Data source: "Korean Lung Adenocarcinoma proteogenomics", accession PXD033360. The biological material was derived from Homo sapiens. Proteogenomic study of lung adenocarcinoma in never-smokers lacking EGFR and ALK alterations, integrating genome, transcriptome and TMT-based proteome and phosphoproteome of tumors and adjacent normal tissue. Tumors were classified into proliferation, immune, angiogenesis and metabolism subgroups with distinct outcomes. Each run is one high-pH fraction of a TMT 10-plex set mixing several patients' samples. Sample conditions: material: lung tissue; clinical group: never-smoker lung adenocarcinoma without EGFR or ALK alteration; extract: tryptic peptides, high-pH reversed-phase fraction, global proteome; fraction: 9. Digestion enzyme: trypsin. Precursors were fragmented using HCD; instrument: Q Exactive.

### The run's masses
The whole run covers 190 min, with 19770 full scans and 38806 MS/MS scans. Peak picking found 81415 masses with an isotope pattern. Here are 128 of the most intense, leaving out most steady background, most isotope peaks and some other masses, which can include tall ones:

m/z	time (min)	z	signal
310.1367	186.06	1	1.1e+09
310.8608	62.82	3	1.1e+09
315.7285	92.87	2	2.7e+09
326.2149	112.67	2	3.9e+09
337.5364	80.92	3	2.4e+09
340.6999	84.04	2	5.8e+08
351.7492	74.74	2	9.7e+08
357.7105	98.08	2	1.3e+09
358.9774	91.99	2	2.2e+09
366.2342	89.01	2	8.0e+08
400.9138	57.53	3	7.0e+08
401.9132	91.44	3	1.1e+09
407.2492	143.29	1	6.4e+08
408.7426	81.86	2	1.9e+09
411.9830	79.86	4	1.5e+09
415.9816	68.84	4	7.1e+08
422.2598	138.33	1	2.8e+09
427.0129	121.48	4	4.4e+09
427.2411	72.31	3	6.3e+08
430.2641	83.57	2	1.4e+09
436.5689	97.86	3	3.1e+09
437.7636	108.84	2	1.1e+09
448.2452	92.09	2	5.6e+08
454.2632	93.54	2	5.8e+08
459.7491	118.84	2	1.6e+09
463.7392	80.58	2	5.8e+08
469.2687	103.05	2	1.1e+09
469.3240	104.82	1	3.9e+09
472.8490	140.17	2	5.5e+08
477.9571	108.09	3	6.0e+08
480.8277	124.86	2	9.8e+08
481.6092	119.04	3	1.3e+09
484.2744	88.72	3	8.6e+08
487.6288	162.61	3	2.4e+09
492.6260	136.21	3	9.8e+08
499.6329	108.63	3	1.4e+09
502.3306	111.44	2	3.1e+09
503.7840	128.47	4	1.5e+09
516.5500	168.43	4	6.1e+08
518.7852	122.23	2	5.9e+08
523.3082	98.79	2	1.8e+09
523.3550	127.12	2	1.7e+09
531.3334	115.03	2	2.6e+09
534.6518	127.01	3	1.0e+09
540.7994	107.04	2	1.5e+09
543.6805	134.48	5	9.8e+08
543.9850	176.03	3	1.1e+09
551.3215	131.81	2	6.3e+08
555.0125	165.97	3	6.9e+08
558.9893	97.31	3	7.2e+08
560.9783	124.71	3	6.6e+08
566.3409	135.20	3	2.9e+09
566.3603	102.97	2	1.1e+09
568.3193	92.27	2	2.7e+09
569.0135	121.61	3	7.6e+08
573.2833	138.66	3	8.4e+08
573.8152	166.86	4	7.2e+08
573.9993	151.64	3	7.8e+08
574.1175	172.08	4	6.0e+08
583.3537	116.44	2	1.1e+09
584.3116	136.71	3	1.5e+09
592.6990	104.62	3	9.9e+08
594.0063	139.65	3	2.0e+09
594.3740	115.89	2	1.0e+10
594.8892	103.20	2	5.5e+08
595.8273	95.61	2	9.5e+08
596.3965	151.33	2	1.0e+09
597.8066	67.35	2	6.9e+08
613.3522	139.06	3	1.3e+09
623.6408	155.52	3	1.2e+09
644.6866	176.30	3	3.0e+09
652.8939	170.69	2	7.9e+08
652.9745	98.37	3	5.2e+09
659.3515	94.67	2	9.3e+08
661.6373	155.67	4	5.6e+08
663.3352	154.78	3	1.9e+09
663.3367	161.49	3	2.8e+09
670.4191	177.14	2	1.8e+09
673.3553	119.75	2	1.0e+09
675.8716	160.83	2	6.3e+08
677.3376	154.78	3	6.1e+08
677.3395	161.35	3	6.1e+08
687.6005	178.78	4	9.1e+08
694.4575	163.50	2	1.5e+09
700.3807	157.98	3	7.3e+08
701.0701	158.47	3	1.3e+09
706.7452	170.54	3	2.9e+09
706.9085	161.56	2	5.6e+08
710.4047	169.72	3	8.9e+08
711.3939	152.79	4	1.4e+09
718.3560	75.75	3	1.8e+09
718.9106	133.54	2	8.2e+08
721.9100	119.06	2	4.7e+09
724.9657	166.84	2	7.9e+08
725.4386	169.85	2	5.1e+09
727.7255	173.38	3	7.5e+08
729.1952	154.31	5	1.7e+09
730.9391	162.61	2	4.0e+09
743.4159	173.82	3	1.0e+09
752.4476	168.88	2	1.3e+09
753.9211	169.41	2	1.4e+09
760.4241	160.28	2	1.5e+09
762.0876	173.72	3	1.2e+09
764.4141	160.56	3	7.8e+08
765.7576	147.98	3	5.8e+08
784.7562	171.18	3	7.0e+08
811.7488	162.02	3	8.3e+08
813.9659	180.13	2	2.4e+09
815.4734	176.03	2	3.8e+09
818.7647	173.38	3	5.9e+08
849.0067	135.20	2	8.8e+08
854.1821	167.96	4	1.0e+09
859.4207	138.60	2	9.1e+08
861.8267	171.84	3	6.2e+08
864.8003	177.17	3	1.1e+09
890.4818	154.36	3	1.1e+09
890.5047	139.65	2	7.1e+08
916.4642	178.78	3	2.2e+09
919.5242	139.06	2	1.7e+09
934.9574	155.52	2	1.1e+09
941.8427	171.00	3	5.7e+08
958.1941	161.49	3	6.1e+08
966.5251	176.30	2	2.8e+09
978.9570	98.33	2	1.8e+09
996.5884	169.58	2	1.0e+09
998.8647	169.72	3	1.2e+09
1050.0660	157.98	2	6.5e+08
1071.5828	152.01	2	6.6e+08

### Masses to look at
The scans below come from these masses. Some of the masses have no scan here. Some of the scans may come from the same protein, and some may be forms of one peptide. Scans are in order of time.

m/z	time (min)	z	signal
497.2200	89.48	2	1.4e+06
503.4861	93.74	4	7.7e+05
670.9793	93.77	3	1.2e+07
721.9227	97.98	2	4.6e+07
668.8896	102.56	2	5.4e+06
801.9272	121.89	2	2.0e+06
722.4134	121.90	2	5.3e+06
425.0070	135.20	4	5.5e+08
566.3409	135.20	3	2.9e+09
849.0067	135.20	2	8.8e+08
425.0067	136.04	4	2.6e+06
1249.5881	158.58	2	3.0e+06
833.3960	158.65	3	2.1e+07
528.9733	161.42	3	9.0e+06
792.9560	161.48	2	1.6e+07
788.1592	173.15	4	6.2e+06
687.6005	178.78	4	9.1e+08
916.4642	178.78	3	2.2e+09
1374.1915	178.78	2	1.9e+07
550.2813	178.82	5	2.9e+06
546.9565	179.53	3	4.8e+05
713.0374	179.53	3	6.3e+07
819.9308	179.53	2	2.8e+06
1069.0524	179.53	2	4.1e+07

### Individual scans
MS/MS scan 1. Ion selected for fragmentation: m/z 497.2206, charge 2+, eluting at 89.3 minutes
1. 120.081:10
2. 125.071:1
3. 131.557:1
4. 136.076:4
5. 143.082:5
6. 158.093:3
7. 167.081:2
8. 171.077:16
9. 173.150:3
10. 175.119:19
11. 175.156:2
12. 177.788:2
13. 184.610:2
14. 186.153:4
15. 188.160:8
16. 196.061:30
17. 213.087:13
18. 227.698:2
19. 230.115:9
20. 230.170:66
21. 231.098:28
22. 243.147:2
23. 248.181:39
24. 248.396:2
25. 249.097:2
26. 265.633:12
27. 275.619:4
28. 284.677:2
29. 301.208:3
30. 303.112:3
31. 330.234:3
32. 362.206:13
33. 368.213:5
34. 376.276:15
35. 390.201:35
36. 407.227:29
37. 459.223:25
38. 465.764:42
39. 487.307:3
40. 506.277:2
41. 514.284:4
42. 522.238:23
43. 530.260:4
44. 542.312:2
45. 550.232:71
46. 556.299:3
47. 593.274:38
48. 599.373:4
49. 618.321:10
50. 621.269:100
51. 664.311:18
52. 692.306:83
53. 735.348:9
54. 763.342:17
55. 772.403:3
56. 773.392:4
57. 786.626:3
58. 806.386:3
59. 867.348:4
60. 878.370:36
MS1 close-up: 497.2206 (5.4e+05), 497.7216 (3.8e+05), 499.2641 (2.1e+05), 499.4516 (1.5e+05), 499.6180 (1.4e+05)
Peptide: [TMT6plex]-C[Carbamidomethyl]C[Carbamidomethyl]AAADP 98%
Peak annotations: 143.082 -> int(AA), 213.087 -> y2-H2O+, 230.170 -> tag ion, 231.098 -> y2+, 303.112 -> int(C[Carbamidomethyl]AA), 362.206 -> a1+, 390.201 -> b1+, 522.238 -> a2+, 550.232 -> b2+, 593.274 -> a3+, 621.269 -> b3+, 664.311 -> a4+, 692.306 -> b4+, 735.348 -> a5+, 763.342 -> b5+, 878.370 -> b6+

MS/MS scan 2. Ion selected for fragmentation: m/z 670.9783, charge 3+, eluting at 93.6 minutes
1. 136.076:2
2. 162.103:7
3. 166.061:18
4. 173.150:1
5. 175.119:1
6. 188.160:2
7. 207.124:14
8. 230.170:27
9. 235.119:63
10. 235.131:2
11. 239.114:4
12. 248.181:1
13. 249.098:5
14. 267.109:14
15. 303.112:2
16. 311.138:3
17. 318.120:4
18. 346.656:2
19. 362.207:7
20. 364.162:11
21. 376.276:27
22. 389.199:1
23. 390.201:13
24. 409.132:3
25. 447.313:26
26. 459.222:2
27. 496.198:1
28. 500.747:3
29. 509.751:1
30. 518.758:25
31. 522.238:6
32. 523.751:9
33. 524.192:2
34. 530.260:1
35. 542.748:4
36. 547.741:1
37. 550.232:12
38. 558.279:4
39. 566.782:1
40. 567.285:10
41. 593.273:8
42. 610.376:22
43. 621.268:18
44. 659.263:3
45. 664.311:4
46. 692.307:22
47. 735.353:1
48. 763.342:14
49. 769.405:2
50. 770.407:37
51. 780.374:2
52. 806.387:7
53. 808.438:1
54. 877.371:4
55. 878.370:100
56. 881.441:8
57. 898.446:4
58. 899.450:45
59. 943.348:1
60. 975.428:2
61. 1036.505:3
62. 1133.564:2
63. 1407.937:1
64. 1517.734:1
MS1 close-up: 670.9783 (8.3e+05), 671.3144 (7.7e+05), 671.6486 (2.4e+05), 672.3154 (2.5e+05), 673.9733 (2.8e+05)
Relative to scan 1, the neutral mass is about 1017.49 Da heavier. The peaks in common include scan 1's b1+, b2+, b3+, b4+, b5+ and b6+.
Peptide: [TMT6plex]-C[Carbamidomethyl]C[Carbamidomethyl]AAADPHEC[Carbamidomethyl]YAK[TMT6plex] 99%
Peak annotations: 136.076 -> immonium Y, 207.124 -> int(PH-CO), 230.170 -> tag ion, 235.119 -> int(PH), 239.114 -> int(HE-CO), 249.098 -> int(HE-H2O), 267.109 -> int(HE), 303.112 -> int(C[Carbamidomethyl]AA), 362.207 -> a1+, 364.162 -> int(PHE), 376.276 -> y1+, 390.201 -> b1+, 447.313 -> y2+, 509.751 -> y6-H2O++, 518.758 -> y6++, 522.238 -> a2+, 524.192 -> int(PHEC[Carbamidomethyl]), 547.741 -> b8-H2O++, 550.232 -> b2+, 558.279 -> y7-H2O++, 567.285 -> y7++, 593.273 -> a3+, 610.376 -> y3+, 621.268 -> b3+, 664.311 -> a4+, 692.307 -> b4+, 735.353 -> a5+, 763.342 -> b5+, 770.407 -> y4+, 878.370 -> b6+, 881.441 -> y5-H2O+, 899.450 -> y5+, 975.428 -> b7+, 1036.505 -> y6+, 1133.564 -> y7+

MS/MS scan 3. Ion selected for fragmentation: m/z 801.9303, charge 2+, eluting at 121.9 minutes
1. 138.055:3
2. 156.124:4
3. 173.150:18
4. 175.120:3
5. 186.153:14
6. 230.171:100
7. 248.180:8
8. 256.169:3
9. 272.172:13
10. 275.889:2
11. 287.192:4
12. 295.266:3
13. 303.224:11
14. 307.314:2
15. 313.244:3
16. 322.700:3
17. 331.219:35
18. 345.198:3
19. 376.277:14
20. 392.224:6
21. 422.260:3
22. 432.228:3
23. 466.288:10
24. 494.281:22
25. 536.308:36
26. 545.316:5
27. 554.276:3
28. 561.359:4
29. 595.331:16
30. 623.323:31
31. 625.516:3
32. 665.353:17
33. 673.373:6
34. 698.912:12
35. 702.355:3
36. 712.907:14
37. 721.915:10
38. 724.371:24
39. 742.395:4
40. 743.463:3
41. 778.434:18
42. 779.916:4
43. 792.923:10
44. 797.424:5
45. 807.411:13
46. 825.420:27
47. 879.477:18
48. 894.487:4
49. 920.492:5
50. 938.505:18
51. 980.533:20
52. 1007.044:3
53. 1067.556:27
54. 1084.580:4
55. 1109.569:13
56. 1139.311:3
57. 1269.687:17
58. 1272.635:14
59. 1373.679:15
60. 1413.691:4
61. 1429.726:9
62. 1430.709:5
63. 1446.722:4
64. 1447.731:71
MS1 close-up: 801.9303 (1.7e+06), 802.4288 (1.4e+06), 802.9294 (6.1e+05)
Peptide: [TMT6plex]-TYETTLEK[TMT6plex]C[Carbamidomethyl] 90%
Peak annotations: 230.171 -> tag ion, 303.224 -> a1+, 331.219 -> b1+, 466.288 -> a2+, 494.281 -> b2+, 536.308 -> y2+, 595.331 -> a3+, 623.323 -> b3+, 665.353 -> y3+, 712.907 -> b8++, 724.371 -> b4+, 778.434 -> y4+, 792.923 -> parent-H2O++, 797.424 -> a5+, 807.411 -> b5-H2O+, 825.420 -> b5+, 879.477 -> y5+, 920.492 -> b6-H2O+, 938.505 -> b6+, 980.533 -> y6+, 1067.556 -> b7+, 1109.569 -> y7+, 1272.635 -> y8+

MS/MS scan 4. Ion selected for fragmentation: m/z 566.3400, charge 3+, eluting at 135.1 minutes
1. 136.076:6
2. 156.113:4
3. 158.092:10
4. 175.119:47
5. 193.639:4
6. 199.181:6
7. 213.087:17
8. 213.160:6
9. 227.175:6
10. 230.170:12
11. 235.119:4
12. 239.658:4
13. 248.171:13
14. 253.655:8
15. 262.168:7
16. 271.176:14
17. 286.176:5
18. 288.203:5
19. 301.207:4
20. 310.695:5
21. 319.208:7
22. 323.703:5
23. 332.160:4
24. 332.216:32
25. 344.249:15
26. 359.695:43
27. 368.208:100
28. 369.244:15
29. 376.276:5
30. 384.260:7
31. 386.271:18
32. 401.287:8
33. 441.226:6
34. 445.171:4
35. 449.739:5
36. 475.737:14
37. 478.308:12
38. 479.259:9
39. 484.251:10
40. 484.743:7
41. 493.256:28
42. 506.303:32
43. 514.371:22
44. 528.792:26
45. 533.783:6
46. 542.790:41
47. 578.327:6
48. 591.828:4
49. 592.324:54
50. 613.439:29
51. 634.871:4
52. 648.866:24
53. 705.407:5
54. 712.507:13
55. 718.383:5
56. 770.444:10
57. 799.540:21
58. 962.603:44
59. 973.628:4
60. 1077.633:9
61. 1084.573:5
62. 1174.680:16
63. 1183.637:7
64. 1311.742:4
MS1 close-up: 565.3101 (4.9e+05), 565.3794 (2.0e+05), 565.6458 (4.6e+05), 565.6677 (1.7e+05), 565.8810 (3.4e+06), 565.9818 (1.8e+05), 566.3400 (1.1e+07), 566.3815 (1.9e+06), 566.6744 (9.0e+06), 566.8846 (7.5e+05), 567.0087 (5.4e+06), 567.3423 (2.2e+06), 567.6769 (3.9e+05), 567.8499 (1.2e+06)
Peptide: [TMT6plex]-RHPDYSVVLLLR 99%
Peak annotations: 136.076 -> immonium Y, 158.092 -> y1-NH3+, 175.119 -> y1+, 193.639 -> b1++, 199.181 -> int(LL-CO), 213.087 -> int(PD), 213.160 -> int(VL), 227.175 -> int(LL), 230.170 -> tag ion, 235.119 -> int(HP), 253.655 -> b2-NH3++, 262.168 -> b2++, 271.176 -> y2-NH3+, 286.176 -> int(SVV), 288.203 -> y2+, 310.695 -> b3++, 359.695 -> b4-NH3++, 368.208 -> b4++, 384.260 -> y3-NH3+, 386.271 -> b1+, 401.287 -> y3+, 441.226 -> b5-NH3++, 449.739 -> b5++, 484.251 -> b6-H2O++, 484.743 -> b6-NH3++, 493.256 -> b6++, 506.303 -> b2-NH3+, 514.371 -> y4+, 533.783 -> b7-H2O++, 542.790 -> b7++, 592.324 -> b8++, 613.439 -> y5+, 648.866 -> b9++, 705.407 -> b10++, 712.507 -> y6+, 718.383 -> b4-NH3+, 799.540 -> y7+, 962.603 -> y8+, 1077.633 -> y9+, 1084.573 -> b7+, 1174.680 -> y10+, 1183.637 -> b8+, 1311.742 -> y11+

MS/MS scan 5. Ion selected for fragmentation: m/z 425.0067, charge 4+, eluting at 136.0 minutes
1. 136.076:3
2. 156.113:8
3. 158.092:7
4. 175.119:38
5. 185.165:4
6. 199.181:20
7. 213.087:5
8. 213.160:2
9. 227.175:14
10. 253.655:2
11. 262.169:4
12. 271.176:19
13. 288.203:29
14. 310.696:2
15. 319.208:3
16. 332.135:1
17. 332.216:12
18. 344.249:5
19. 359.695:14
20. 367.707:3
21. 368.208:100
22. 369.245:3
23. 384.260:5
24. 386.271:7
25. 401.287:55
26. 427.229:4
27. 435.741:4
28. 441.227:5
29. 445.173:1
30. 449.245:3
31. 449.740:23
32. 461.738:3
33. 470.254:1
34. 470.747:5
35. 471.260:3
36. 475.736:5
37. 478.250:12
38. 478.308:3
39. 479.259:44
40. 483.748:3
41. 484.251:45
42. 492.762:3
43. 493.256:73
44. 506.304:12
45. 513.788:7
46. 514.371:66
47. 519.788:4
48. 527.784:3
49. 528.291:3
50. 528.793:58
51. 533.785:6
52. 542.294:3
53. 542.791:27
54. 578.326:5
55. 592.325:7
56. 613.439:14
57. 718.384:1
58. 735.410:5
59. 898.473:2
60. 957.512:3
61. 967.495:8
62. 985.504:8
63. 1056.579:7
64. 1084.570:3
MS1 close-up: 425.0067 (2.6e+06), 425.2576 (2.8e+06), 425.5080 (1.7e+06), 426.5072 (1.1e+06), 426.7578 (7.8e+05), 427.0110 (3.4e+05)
The same neutral mass as scan 4, in a different charge state. Shared peaks include that scan's b7+, b7++, b8++, y1+, y2+, y3+, y4+ and y5+.
Peptide: [TMT6plex]-RHPDYSVVLLLR 99%
Peak annotations: 136.076 -> immonium Y, 158.092 -> y1-NH3+, 175.119 -> y1+, 185.165 -> int(VL-CO), 199.181 -> int(LL-CO), 213.087 -> int(PD), 213.160 -> int(VL), 227.175 -> int(LL), 253.655 -> b2-NH3++, 262.169 -> b2++, 271.176 -> y2-NH3+, 288.203 -> y2+, 310.696 -> b3++, 359.695 -> b4-NH3++, 368.208 -> b4++, 384.260 -> y3-NH3+, 386.271 -> b1+, 401.287 -> y3+, 441.227 -> b5-NH3++, 449.740 -> b5++, 484.251 -> b6-H2O++, 493.256 -> b6++, 506.304 -> b2-NH3+, 514.371 -> y4+, 533.785 -> b7-H2O++, 542.791 -> b7++, 592.325 -> b8++, 613.439 -> y5+, 718.384 -> b4-NH3+, 735.410 -> b4+, 898.473 -> b5+, 957.512 -> a6+, 967.495 -> b6-H2O+, 985.504 -> b6+, 1056.579 -> a7+, 1084.570 -> b7+

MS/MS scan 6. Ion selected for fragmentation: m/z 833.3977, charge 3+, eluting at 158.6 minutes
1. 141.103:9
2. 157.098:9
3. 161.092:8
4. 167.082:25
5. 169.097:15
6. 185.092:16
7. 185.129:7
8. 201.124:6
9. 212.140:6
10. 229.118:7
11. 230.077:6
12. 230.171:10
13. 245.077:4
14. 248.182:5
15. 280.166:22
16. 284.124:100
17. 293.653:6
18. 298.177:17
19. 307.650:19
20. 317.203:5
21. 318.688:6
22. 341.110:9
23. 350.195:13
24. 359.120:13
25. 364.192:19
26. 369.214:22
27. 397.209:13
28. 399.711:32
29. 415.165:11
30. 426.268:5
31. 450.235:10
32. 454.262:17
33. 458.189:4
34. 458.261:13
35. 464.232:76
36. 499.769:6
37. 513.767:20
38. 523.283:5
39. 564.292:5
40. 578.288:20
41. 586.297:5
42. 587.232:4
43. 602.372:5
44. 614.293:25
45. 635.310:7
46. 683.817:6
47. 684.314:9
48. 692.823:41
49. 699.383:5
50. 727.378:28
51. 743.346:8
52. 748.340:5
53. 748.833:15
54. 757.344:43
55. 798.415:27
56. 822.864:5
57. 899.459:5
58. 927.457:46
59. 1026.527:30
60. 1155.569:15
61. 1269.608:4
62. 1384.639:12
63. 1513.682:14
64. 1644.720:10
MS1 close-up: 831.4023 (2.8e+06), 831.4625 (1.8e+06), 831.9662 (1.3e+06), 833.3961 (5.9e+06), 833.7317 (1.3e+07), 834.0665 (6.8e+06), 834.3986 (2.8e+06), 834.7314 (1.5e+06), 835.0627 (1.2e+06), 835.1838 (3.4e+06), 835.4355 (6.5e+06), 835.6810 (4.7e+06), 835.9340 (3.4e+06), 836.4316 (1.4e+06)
Peptide: [TMT6plex]-SHC[Carbamidomethyl]IAEVENDEMPADLPSLAA 99%
Peak annotations: 141.103 -> int(PA-CO), 157.098 -> int(PS-CO), 161.092 -> y2+, 167.082 -> int(PS-H2O), 169.097 -> int(PA), 185.092 -> int(PS), 185.129 -> int(IA), 201.124 -> int(SL), 229.118 -> int(EV), 230.077 -> int(ND), 230.171 -> tag ion, 245.077 -> int(DE), 280.166 -> int(LPS-H2O), 284.124 -> int(PAD), 298.177 -> int(LPS), 307.650 -> b3++, 317.203 -> b1+, 341.110 -> int(END-H2O), 359.120 -> int(END), 364.192 -> b4++, 369.214 -> int(PSLA), 397.209 -> int(PADL), 399.711 -> b5++, 415.165 -> int(MPAD), 426.268 -> a2+, 454.262 -> b2+, 458.189 -> int(VEND), 458.261 -> y5+, 464.232 -> b6++, 513.767 -> b7++, 578.288 -> b8++, 586.297 -> a3+, 614.293 -> b3+, 635.310 -> b9++, 683.817 -> b10-H2O++, 684.314 -> b10-NH3++, 692.823 -> b10++, 699.383 -> a4+, 727.378 -> b4+, 748.340 -> b11-H2O++, 748.833 -> b11-NH3++, 757.344 -> b11++, 798.415 -> b5+, 822.864 -> b12++, 899.459 -> a6+, 927.457 -> b6+, 1026.527 -> b7+, 1155.569 -> b8+, 1269.608 -> b9+, 1384.639 -> b10+, 1513.682 -> b11+, 1644.720 -> b12+

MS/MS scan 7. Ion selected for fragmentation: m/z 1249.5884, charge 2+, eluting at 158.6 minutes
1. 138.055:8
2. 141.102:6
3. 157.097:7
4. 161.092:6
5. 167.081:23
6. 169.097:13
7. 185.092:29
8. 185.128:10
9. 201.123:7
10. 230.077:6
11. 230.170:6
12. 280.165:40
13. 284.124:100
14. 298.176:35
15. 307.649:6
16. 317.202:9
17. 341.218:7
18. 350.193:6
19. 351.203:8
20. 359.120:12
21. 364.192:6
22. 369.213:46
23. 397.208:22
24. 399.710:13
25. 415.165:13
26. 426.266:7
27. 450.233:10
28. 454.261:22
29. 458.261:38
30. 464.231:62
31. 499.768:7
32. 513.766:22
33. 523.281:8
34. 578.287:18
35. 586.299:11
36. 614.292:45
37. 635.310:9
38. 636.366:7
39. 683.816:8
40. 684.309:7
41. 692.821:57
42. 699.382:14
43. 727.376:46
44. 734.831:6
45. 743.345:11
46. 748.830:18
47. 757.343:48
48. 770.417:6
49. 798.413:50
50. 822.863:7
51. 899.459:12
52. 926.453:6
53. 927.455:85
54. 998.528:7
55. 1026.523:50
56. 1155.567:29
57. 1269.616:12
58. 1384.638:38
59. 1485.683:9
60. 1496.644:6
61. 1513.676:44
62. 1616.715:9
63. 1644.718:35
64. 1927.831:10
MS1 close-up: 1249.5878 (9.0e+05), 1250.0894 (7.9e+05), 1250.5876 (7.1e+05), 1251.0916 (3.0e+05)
Same neutral mass as scan 6, in a different charge state and at about the same time. The peaks in common include that scan's b10+, b10++, b11+, b11++, b12+, b12++, y2+ and y5+.
Peptide: [TMT6plex]-SHC[Carbamidomethyl]IAEVENDEMPADLPSLAA 99%
Peak annotations: 141.102 -> int(PA-CO), 157.097 -> int(PS-CO), 161.092 -> y2+, 167.081 -> int(PS-H2O), 169.097 -> int(PA), 185.092 -> int(PS), 185.128 -> int(IA), 201.123 -> int(SL), 230.077 -> int(ND), 230.170 -> tag ion, 280.165 -> int(LPS-H2O), 284.124 -> int(PAD), 298.176 -> int(LPS), 317.202 -> b1+, 359.120 -> int(END), 369.213 -> int(PSLA), 397.208 -> int(PADL), 415.165 -> int(MPAD), 426.266 -> a2+, 454.261 -> b2+, 458.261 -> y5+, 586.299 -> a3+, 614.292 -> b3+, 683.816 -> b10-H2O++, 684.309 -> b10-NH3++, 692.821 -> b10++, 699.382 -> a4+, 727.376 -> b4+, 748.830 -> b11-NH3++, 757.343 -> b11++, 770.417 -> a5+, 798.413 -> b5+, 822.863 -> b12++, 899.459 -> a6+, 927.455 -> b6+, 998.528 -> a7+, 1026.523 -> b7+, 1155.567 -> b8+, 1269.616 -> b9+, 1384.638 -> b10+, 1485.683 -> a11+, 1496.644 -> b11-NH3+, 1513.676 -> b11+, 1616.715 -> a12+, 1644.718 -> b12+, 1927.831 -> b15+

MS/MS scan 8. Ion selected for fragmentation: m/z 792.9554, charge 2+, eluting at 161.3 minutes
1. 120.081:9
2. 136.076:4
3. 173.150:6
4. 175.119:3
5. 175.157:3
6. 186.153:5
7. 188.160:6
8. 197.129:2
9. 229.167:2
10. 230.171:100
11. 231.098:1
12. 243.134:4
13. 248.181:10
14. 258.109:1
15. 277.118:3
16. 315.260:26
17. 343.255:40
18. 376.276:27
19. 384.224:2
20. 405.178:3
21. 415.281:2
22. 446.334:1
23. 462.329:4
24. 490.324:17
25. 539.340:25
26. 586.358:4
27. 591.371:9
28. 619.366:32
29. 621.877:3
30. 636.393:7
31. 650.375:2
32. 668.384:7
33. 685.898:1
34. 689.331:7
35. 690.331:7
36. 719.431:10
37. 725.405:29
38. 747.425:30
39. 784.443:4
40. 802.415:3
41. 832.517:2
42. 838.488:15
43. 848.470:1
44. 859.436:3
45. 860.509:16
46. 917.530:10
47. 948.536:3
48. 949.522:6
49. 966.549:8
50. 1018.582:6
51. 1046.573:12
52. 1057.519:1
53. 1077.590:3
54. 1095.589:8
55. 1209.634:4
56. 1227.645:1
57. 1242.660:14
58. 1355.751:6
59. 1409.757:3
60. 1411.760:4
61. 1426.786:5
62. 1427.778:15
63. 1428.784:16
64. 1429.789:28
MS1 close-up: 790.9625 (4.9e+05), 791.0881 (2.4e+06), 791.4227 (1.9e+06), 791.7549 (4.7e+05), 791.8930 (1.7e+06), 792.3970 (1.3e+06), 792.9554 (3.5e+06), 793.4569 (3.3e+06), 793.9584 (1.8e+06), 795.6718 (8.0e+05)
Peptide: [TMT6plex]-LFEQLGEYK[TMT6plex] 99%
Peak annotations: 120.081 -> immonium F, 136.076 -> immonium Y, 230.171 -> tag ion, 258.109 -> int(EQ), 277.118 -> int(FE), 315.260 -> a1+, 343.255 -> b1+, 376.276 -> y1+, 405.178 -> int(FEQ), 462.329 -> a2+, 490.324 -> b2+, 539.340 -> y2+, 591.371 -> a3+, 619.366 -> b3+, 650.375 -> y3-H2O+, 668.384 -> y3+, 719.431 -> a4+, 725.405 -> y4+, 747.425 -> b4+, 784.443 -> parent-NH3++, 832.517 -> a5+, 838.488 -> y5+, 860.509 -> b5+, 917.530 -> b6+, 948.536 -> y6-H2O+, 949.522 -> y6-NH3+, 966.549 -> y6+, 1018.582 -> a7+, 1046.573 -> b7+, 1095.589 -> y7+, 1209.634 -> b8+, 1242.660 -> y8+

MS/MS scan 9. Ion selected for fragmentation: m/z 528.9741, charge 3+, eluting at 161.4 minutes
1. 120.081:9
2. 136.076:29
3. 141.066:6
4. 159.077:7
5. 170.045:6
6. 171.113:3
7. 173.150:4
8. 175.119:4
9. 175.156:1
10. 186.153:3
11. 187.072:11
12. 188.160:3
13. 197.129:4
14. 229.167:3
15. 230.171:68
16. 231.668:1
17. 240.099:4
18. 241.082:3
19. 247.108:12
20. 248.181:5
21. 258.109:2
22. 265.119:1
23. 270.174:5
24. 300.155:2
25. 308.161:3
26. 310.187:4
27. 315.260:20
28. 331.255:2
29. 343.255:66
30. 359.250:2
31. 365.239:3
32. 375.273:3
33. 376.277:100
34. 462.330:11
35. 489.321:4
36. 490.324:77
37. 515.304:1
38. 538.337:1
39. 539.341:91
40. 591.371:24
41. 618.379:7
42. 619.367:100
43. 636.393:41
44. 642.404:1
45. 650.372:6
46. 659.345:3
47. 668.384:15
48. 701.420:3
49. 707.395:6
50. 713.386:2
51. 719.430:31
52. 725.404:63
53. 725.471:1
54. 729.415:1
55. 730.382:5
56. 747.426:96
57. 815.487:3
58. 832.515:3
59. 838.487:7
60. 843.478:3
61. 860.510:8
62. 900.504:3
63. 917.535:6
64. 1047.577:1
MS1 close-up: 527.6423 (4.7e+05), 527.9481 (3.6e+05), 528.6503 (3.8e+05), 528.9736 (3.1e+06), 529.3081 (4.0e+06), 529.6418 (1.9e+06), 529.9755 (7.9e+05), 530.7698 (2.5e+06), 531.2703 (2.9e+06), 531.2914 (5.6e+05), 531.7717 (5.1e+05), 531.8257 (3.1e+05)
The same neutral mass as scan 8, in a different charge state and at about the same time. Recurring here: that scan's b4+, b5+, b6+, y1+, y2+, y3+, y4+ and y5+.
Peptide: [TMT6plex]-LFEQLGEYK[TMT6plex] 99%
Peak annotations: 120.081 -> immonium F, 136.076 -> immonium Y, 159.077 -> int(GE-CO), 171.113 -> int(LG), 187.072 -> int(GE), 230.171 -> tag ion, 240.099 -> int(EQ-H2O), 258.109 -> int(EQ), 270.174 -> y2++, 300.155 -> int(LGE), 315.260 -> a1+, 343.255 -> b1+, 359.250 -> y1-NH3+, 376.277 -> y1+, 462.330 -> a2+, 490.324 -> b2+, 539.341 -> y2+, 591.371 -> a3+, 619.367 -> b3+, 650.372 -> y3-H2O+, 668.384 -> y3+, 707.395 -> y4-H2O+, 719.430 -> a4+, 725.404 -> y4+, 729.415 -> b4-H2O+, 747.426 -> b4+, 832.515 -> a5+, 838.487 -> y5+, 843.478 -> b5-NH3+, 860.510 -> b5+, 900.504 -> b6-NH3+, 917.535 -> b6+

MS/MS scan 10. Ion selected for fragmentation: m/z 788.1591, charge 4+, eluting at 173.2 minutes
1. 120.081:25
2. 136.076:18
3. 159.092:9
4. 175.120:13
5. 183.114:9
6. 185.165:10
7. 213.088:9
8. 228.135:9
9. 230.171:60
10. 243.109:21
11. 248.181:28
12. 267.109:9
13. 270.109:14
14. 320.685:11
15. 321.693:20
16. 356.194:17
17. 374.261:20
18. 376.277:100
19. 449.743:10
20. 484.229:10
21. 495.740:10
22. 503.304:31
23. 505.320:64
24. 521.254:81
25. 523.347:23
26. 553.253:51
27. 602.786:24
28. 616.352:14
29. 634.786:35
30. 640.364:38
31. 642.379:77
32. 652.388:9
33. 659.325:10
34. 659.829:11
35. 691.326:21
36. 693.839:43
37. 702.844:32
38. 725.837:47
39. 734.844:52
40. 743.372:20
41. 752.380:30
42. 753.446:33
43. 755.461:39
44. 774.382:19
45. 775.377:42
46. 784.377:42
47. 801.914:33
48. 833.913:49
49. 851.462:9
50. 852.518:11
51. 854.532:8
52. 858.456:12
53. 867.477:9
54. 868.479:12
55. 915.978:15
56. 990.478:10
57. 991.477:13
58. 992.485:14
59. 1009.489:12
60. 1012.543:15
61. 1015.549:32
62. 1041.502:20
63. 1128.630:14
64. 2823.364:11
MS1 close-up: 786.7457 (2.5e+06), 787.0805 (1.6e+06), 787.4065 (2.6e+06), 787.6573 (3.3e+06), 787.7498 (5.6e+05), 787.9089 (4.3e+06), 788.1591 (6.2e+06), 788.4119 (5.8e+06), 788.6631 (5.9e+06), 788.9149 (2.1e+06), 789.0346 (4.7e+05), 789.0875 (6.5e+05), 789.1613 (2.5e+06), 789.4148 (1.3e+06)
Peptide: [TMT6plex]-RM[Oxidation]PC[Carbamidomethyl]AEDYLSVVLN[Deamidated]QLC[Carbamidomethyl]VLHEK[TMT6plex] 25%; else [TMT6plex]-RM[Oxidation]PC[Carbamidomethyl]AEDYLSVVLNQ[Deamidated]LC[Carbamidomethyl]VLHEK[TMT6plex] 15%
These differ only in where the modification sits.
Peak annotations (first sequence): 136.076 -> immonium Y, 230.171 -> tag ion, 267.109 -> int(HE), 321.693 -> y3++, 376.277 -> y1+, 495.740 -> b6++, 505.320 -> y2+, 553.253 -> b7++, 634.786 -> b8++, 642.379 -> y3+, 691.326 -> b9++, 725.837 -> b10-H2O++, 734.844 -> b10++, 755.461 -> y4+, 775.377 -> b11-H2O++, 784.377 -> b11++, 833.913 -> b12++, 854.532 -> y5+, 990.478 -> b6+, 991.477 -> b6+ 13C, 992.485 -> b6+ 13C2, 1041.502 -> b7-CH4SO+

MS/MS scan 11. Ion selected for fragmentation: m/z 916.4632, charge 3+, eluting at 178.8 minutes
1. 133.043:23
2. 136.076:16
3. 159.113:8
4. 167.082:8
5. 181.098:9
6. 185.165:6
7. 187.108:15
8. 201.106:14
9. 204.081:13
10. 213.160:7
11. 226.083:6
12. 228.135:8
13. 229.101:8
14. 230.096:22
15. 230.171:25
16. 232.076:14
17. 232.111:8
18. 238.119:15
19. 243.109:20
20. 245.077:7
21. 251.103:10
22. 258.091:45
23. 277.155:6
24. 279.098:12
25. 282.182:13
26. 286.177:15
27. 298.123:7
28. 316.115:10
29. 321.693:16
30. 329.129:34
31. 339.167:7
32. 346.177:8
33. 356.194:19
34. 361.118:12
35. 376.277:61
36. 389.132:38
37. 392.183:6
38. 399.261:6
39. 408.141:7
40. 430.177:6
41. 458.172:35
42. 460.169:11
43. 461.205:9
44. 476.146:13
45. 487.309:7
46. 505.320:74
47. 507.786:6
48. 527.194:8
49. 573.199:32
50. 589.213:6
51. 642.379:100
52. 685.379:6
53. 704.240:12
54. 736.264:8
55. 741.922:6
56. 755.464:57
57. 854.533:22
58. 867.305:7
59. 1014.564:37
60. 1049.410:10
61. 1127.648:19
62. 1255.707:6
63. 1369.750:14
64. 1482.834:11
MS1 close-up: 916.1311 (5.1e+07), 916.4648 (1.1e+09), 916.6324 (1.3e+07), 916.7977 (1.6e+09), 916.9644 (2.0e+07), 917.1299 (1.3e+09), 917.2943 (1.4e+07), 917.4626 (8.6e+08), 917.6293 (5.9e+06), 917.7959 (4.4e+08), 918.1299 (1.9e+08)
Peptide: MPC[Carbamidomethyl]AEDYLSVVLNQLC[Carbamidomethyl]VLHEK[TMT6plex] 99%
Peak annotations: 133.043 -> immonium C(cam), 136.076 -> immonium Y, 159.113 -> int(SV-CO), 185.165 -> int(VL-CO), 187.108 -> int(SV), 201.106 -> a2+, 204.081 -> int(C[Carbamidomethyl]A-CO), 213.160 -> int(VL), 228.135 -> int(LN), 229.101 -> b2+, 230.096 -> int(PC[Carbamidomethyl]-CO), 230.171 -> tag ion, 232.076 -> int(C[Carbamidomethyl]A), 243.109 -> int(NQ), 245.077 -> int(ED), 251.103 -> int(DY-CO), 258.091 -> int(PC[Carbamidomethyl]), 277.155 -> int(YL), 279.098 -> int(DY), 286.177 -> int(SVV), 316.115 -> int(AED), 321.693 -> y3++, 329.129 -> int(PC[Carbamidomethyl]A), 356.194 -> int(LNQ), 361.118 -> int(C[Carbamidomethyl]AE), 376.277 -> y1+, 389.132 -> b3+, 392.183 -> int(DYL), 399.261 -> int(LSVV), 408.141 -> int(EDY), 458.172 -> int(PC[Carbamidomethyl]AE), 460.169 -> b4+, 476.146 -> int(C[Carbamidomethyl]AED), 487.309 -> y2-H2O+, 505.320 -> y2+, 507.786 -> y6++, 573.199 -> int(PC[Carbamidomethyl]AED), 589.213 -> b5+, 642.379 -> y3+, 685.379 -> y9++, 704.240 -> b6+, 736.264 -> int(PC[Carbamidomethyl]AEDY), 741.922 -> y10++, 755.464 -> y4+, 854.533 -> y5+, 867.305 -> b7+, 1014.564 -> y6+, 1049.410 -> b9-H2O+, 1127.648 -> y7+, 1255.707 -> y8+, 1369.750 -> y9+, 1482.834 -> y10+

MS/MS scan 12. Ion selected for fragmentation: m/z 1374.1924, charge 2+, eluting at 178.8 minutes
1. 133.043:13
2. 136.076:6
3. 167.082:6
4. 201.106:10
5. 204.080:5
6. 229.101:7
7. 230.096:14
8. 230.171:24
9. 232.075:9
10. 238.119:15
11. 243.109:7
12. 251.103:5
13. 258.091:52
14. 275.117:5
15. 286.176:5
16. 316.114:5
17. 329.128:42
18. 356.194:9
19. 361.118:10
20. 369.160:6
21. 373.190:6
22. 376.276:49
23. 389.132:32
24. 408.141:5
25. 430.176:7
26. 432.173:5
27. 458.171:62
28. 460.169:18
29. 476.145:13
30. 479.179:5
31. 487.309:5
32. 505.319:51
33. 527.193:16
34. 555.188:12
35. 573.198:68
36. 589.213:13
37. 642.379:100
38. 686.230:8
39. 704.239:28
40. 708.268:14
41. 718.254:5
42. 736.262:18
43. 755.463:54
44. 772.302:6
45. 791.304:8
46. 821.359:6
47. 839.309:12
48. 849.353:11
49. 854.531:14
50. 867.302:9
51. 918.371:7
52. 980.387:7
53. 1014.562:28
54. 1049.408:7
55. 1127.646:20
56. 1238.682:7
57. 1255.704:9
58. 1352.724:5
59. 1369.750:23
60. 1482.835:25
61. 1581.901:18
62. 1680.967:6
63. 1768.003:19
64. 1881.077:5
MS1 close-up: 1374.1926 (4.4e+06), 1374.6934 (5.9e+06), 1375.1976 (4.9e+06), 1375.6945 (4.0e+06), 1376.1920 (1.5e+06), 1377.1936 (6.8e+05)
The same neutral mass as scan 11, in a different charge state and at about the same time. Recurring here: scan 11's y3+, y4+, y5+, y6+, y7+, y8+, y9+ and y10+.
Peptide: MPC[Carbamidomethyl]AEDYLSVVLNQLC[Carbamidomethyl]VLHEK[TMT6plex] 99%
Peak annotations: 133.043 -> immonium C(cam), 136.076 -> immonium Y, 201.106 -> a2+, 204.080 -> int(C[Carbamidomethyl]A-CO), 229.101 -> b2+, 230.096 -> int(PC[Carbamidomethyl]-CO), 230.171 -> tag ion, 232.075 -> int(C[Carbamidomethyl]A), 243.109 -> int(NQ), 258.091 -> int(PC[Carbamidomethyl]), 286.176 -> int(SVV), 316.114 -> int(AED), 329.128 -> int(PC[Carbamidomethyl]A), 356.194 -> int(LNQ), 361.118 -> int(C[Carbamidomethyl]AE), 373.190 -> int(LC[Carbamidomethyl]V), 376.276 -> y1+, 389.132 -> b3+, 408.141 -> int(EDY), 432.173 -> a4+, 458.171 -> int(PC[Carbamidomethyl]AE), 460.169 -> b4+, 476.145 -> int(C[Carbamidomethyl]AED), 479.179 -> int(AEDY), 487.309 -> y2-H2O+, 505.319 -> y2+, 573.198 -> int(PC[Carbamidomethyl]AED), 589.213 -> b5+, 642.379 -> y3+, 686.230 -> b6-H2O+, 704.239 -> b6+, 736.262 -> int(PC[Carbamidomethyl]AEDY), 755.463 -> y4+, 839.309 -> a7+, 854.531 -> y5+, 867.302 -> b7+, 980.387 -> b8+, 1014.562 -> y6+, 1049.408 -> b9-H2O+, 1127.646 -> y7+, 1238.682 -> y8-NH3+, 1255.704 -> y8+, 1352.724 -> y9-NH3+, 1369.750 -> y9+, 1482.835 -> y10+, 1581.901 -> y11+, 1680.967 -> y12+, 1768.003 -> y13+, 1881.077 -> y14+

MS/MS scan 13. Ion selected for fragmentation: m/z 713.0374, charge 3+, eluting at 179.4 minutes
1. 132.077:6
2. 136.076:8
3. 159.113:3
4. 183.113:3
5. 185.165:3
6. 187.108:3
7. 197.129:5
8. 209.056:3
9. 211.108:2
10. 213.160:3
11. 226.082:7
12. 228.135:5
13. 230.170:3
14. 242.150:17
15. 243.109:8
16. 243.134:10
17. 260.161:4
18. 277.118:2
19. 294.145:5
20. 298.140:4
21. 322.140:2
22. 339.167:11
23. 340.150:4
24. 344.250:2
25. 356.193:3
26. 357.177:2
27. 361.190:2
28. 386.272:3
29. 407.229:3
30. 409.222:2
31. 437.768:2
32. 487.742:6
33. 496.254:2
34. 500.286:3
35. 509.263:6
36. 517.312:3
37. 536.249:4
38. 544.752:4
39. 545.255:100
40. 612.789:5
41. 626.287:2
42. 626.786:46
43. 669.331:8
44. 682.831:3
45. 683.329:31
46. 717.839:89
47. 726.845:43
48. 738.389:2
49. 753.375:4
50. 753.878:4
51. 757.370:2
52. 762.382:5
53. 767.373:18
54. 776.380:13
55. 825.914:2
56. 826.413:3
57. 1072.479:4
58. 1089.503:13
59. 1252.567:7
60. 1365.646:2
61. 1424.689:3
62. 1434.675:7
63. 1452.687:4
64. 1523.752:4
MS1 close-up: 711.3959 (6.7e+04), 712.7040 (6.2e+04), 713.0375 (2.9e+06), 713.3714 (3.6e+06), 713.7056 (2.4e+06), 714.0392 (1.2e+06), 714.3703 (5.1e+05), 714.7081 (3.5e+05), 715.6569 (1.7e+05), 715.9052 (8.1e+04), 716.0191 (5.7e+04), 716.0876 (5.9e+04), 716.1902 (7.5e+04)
Peptide: [TMT6plex]-RMPC[Carbamidomethyl]AEDYLSVVLNQL 99%
Peak annotations: 136.076 -> immonium Y, 159.113 -> int(SV-CO), 185.165 -> int(VL-CO), 187.108 -> int(SV), 213.160 -> int(VL), 228.135 -> int(LN), 230.170 -> tag ion, 242.150 -> y2-H2O+, 243.109 -> int(NQ), 243.134 -> y2-NH3+, 260.161 -> y2+, 356.193 -> y3-H2O+, 357.177 -> y3-NH3+, 386.272 -> b1+, 487.742 -> b6++, 500.286 -> b2-NH3+, 517.312 -> b2+, 536.249 -> b7-H2O++, 545.255 -> b7++, 626.786 -> b8++, 683.329 -> b9++, 717.839 -> b10-H2O++, 726.845 -> b10++, 757.370 -> b4-NH3+, 767.373 -> b11-H2O++, 776.380 -> b11++, 825.914 -> b12++, 826.413 -> b12++ 13C, 1072.479 -> b7-NH3+, 1089.503 -> b7+, 1252.567 -> b8+, 1365.646 -> b9+, 1424.689 -> a10+, 1434.675 -> b10-H2O+, 1452.687 -> b10+, 1523.752 -> y13+

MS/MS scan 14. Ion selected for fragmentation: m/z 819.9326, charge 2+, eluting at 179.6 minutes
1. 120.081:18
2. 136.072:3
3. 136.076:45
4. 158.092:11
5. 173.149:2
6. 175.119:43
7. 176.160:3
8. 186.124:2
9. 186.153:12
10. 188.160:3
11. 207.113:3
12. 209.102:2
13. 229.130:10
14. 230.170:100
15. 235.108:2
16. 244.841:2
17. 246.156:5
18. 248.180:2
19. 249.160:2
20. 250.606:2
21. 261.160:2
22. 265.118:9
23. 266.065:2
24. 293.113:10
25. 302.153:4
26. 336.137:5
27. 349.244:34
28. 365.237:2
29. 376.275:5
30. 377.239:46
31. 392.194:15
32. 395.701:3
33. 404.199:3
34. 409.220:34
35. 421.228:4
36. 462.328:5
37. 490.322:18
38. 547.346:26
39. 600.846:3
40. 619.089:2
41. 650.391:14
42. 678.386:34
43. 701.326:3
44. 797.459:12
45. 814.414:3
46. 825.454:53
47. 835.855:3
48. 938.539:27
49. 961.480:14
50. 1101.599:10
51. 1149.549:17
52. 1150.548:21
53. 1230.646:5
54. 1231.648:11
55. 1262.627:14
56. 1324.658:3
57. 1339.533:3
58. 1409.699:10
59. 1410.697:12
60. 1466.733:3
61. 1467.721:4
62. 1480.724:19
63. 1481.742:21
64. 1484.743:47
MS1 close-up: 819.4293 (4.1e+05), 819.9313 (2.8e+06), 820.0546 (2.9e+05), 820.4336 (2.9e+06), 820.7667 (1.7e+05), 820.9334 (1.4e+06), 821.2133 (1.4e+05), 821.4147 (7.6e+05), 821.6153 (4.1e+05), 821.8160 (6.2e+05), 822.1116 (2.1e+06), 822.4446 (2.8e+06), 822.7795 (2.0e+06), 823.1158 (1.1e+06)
Peptide: [TMT6plex]-FLGMFLYEYAR 99%
Peak annotations: 120.081 -> immonium F, 136.076 -> immonium Y, 158.092 -> y1-NH3+, 175.119 -> y1+, 207.113 -> int(YA-CO), 229.130 -> y2-NH3+, 230.170 -> tag ion, 235.108 -> int(YA), 246.156 -> y2+, 261.160 -> int(FL), 265.118 -> int(YE-CO), 293.113 -> int(YE), 302.153 -> int(LGM), 336.137 -> int(GMF), 349.244 -> a1+, 377.239 -> b1+, 392.194 -> y3-NH3+, 409.220 -> y3+, 462.328 -> a2+, 490.322 -> b2+, 547.346 -> b3+, 650.391 -> a4+, 678.386 -> b4+, 701.326 -> y5+, 797.459 -> a5+, 814.414 -> y6+, 825.454 -> b5+, 938.539 -> b6+, 961.480 -> y7+, 1101.599 -> b7+, 1149.549 -> y9+, 1150.548 -> y9+ 13C, 1230.646 -> b8+, 1262.627 -> y10+

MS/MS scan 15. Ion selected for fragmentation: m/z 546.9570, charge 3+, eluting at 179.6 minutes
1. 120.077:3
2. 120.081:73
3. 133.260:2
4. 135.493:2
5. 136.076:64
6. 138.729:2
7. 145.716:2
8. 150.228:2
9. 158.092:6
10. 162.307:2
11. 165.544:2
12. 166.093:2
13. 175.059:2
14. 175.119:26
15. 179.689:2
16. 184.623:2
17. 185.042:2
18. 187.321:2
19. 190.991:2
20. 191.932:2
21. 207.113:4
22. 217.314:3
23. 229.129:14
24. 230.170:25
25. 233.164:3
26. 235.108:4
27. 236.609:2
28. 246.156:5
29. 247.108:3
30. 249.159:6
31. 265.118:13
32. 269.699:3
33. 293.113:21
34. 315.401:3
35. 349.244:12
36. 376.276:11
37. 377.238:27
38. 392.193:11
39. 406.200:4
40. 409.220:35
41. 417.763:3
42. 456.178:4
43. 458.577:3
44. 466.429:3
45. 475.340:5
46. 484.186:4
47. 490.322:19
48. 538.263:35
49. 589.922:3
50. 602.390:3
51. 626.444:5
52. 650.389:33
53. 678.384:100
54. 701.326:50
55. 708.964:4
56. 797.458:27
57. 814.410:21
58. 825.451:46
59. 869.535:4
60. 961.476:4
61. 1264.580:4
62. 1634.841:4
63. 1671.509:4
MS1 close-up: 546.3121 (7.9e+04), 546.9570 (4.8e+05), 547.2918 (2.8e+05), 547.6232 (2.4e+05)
The same neutral mass as scan 14, in a different charge state and at about the same time. The peaks in common include scan 14's b4+, b5+, y1+, y2+, y3+, y5+, y6+ and y7+.
Peptide: [TMT6plex]-FLGMFLYEYAR 99%
Peak annotations: 120.081 -> immonium F, 136.076 -> immonium Y, 158.092 -> y1-NH3+, 175.119 -> y1+, 207.113 -> int(YA-CO), 229.129 -> y2-NH3+, 230.170 -> tag ion, 235.108 -> int(YA), 246.156 -> y2+, 265.118 -> int(YE-CO), 293.113 -> int(YE), 349.244 -> a1+, 377.238 -> b1+, 392.193 -> y3-NH3+, 406.200 -> int(LYE), 409.220 -> y3+, 456.178 -> int(YEY), 490.322 -> b2+, 538.263 -> y4+, 650.389 -> a4+, 678.384 -> b4+, 701.326 -> y5+, 797.458 -> a5+, 814.410 -> y6+, 825.451 -> b5+, 961.476 -> y7+

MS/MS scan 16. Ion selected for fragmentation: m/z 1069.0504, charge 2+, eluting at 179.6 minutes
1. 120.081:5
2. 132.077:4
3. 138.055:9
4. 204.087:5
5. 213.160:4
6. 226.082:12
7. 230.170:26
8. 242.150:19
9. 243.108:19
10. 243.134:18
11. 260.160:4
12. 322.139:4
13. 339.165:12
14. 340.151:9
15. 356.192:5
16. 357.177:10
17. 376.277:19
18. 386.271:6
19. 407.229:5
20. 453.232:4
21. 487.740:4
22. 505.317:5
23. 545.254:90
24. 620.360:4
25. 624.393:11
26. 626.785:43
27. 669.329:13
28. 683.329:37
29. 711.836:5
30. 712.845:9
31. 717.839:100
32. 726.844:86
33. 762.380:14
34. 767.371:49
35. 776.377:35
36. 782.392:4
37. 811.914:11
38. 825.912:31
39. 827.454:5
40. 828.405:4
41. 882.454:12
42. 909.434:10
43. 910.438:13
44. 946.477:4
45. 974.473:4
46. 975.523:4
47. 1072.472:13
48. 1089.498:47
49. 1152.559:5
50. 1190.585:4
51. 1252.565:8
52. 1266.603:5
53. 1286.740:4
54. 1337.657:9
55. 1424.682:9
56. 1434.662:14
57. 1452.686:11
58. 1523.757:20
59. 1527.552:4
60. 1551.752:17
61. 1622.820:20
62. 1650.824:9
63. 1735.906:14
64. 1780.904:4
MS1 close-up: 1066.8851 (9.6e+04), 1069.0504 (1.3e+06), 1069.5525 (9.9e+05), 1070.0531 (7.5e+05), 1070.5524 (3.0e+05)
The same neutral mass as scan 13, at another charge and at about the same time. Recurring here: that scan's b8+, b8++, b9++, b10+, b10++, b11++, b12++ and y2+.
Peptide: [TMT6plex]-RMPC[Carbamidomethyl]AEDYLSVVLNQL 99%
Peak annotations: 213.160 -> int(VL), 230.170 -> tag ion, 242.150 -> y2-H2O+, 243.108 -> int(NQ), 243.134 -> y2-NH3+, 260.160 -> y2+, 356.192 -> y3-H2O+, 357.177 -> y3-NH3+, 386.271 -> b1+, 626.785 -> b8++, 683.329 -> b9++, 717.839 -> b10-H2O++, 726.844 -> b10++, 767.371 -> b11-H2O++, 776.377 -> b11++, 825.912 -> b12++, 828.405 -> b5-NH3+, 882.454 -> b13++, 946.477 -> a6+, 974.473 -> b6+, 1072.472 -> b7-NH3+, 1089.498 -> b7+, 1252.565 -> b8+, 1424.682 -> a10+, 1434.662 -> b10-H2O+, 1452.686 -> b10+, 1523.757 -> a11+, 1551.752 -> b11+, 1622.820 -> a12+, 1650.824 -> b12+

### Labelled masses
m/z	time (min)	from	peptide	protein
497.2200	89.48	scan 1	[TMT6plex]-C[Carbamidomethyl]C[Carbamidomethyl]AAADP	ALB
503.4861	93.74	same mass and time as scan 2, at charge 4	[TMT6plex]-C[Carbamidomethyl]C[Carbamidomethyl]AAADPHEC[Carbamidomethyl]YAK[TMT6plex]	ALB
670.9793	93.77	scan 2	[TMT6plex]-C[Carbamidomethyl]C[Carbamidomethyl]AAADPHEC[Carbamidomethyl]YAK[TMT6plex]	ALB
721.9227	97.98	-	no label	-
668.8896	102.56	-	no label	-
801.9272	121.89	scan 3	[TMT6plex]-TYETTLEK[TMT6plex]C[Carbamidomethyl]	ALB
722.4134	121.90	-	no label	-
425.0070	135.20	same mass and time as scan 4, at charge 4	[TMT6plex]-RHPDYSVVLLLR	ALB
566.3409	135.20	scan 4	[TMT6plex]-RHPDYSVVLLLR	ALB
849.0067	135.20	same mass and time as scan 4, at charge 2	[TMT6plex]-RHPDYSVVLLLR	ALB
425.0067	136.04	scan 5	[TMT6plex]-RHPDYSVVLLLR	ALB
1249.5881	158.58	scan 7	[TMT6plex]-SHC[Carbamidomethyl]IAEVENDEMPADLPSLAA	ALB
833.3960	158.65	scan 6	[TMT6plex]-SHC[Carbamidomethyl]IAEVENDEMPADLPSLAA	ALB
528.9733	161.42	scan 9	[TMT6plex]-LFEQLGEYK[TMT6plex]	ALB
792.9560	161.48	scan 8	[TMT6plex]-LFEQLGEYK[TMT6plex]	ALB
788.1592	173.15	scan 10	[TMT6plex]-RM[Oxidation]PC[Carbamidomethyl]AEDYLSVVLN[Deamidated]QLC[Carbamidomethyl]VLHEK[TMT6plex] (only a guess)	ALB, if the peptide is right
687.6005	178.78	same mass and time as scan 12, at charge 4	MPC[Carbamidomethyl]AEDYLSVVLNQLC[Carbamidomethyl]VLHEK[TMT6plex]	ALB
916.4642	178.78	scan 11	MPC[Carbamidomethyl]AEDYLSVVLNQLC[Carbamidomethyl]VLHEK[TMT6plex]	ALB
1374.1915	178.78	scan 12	MPC[Carbamidomethyl]AEDYLSVVLNQLC[Carbamidomethyl]VLHEK[TMT6plex]	ALB
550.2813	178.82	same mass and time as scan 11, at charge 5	MPC[Carbamidomethyl]AEDYLSVVLNQLC[Carbamidomethyl]VLHEK[TMT6plex]	ALB
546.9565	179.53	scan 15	[TMT6plex]-FLGMFLYEYAR	ALB
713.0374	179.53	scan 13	[TMT6plex]-RMPC[Carbamidomethyl]AEDYLSVVLNQL	ALB
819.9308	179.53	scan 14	[TMT6plex]-FLGMFLYEYAR	ALB
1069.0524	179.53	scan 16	[TMT6plex]-RMPC[Carbamidomethyl]AEDYLSVVLNQL	ALB

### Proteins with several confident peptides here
- Scans 1, 2, 3, 4, 5, 6, 7, 8, 9, 11, 12, 13, 14, 15 and 16: 9 peptides of Albumin (ALB, P02768). These scans cover residues 311-331, 350-372, 376-396, 418-426 and 469-490 of its 609 residues. Scan 10 may belong here too.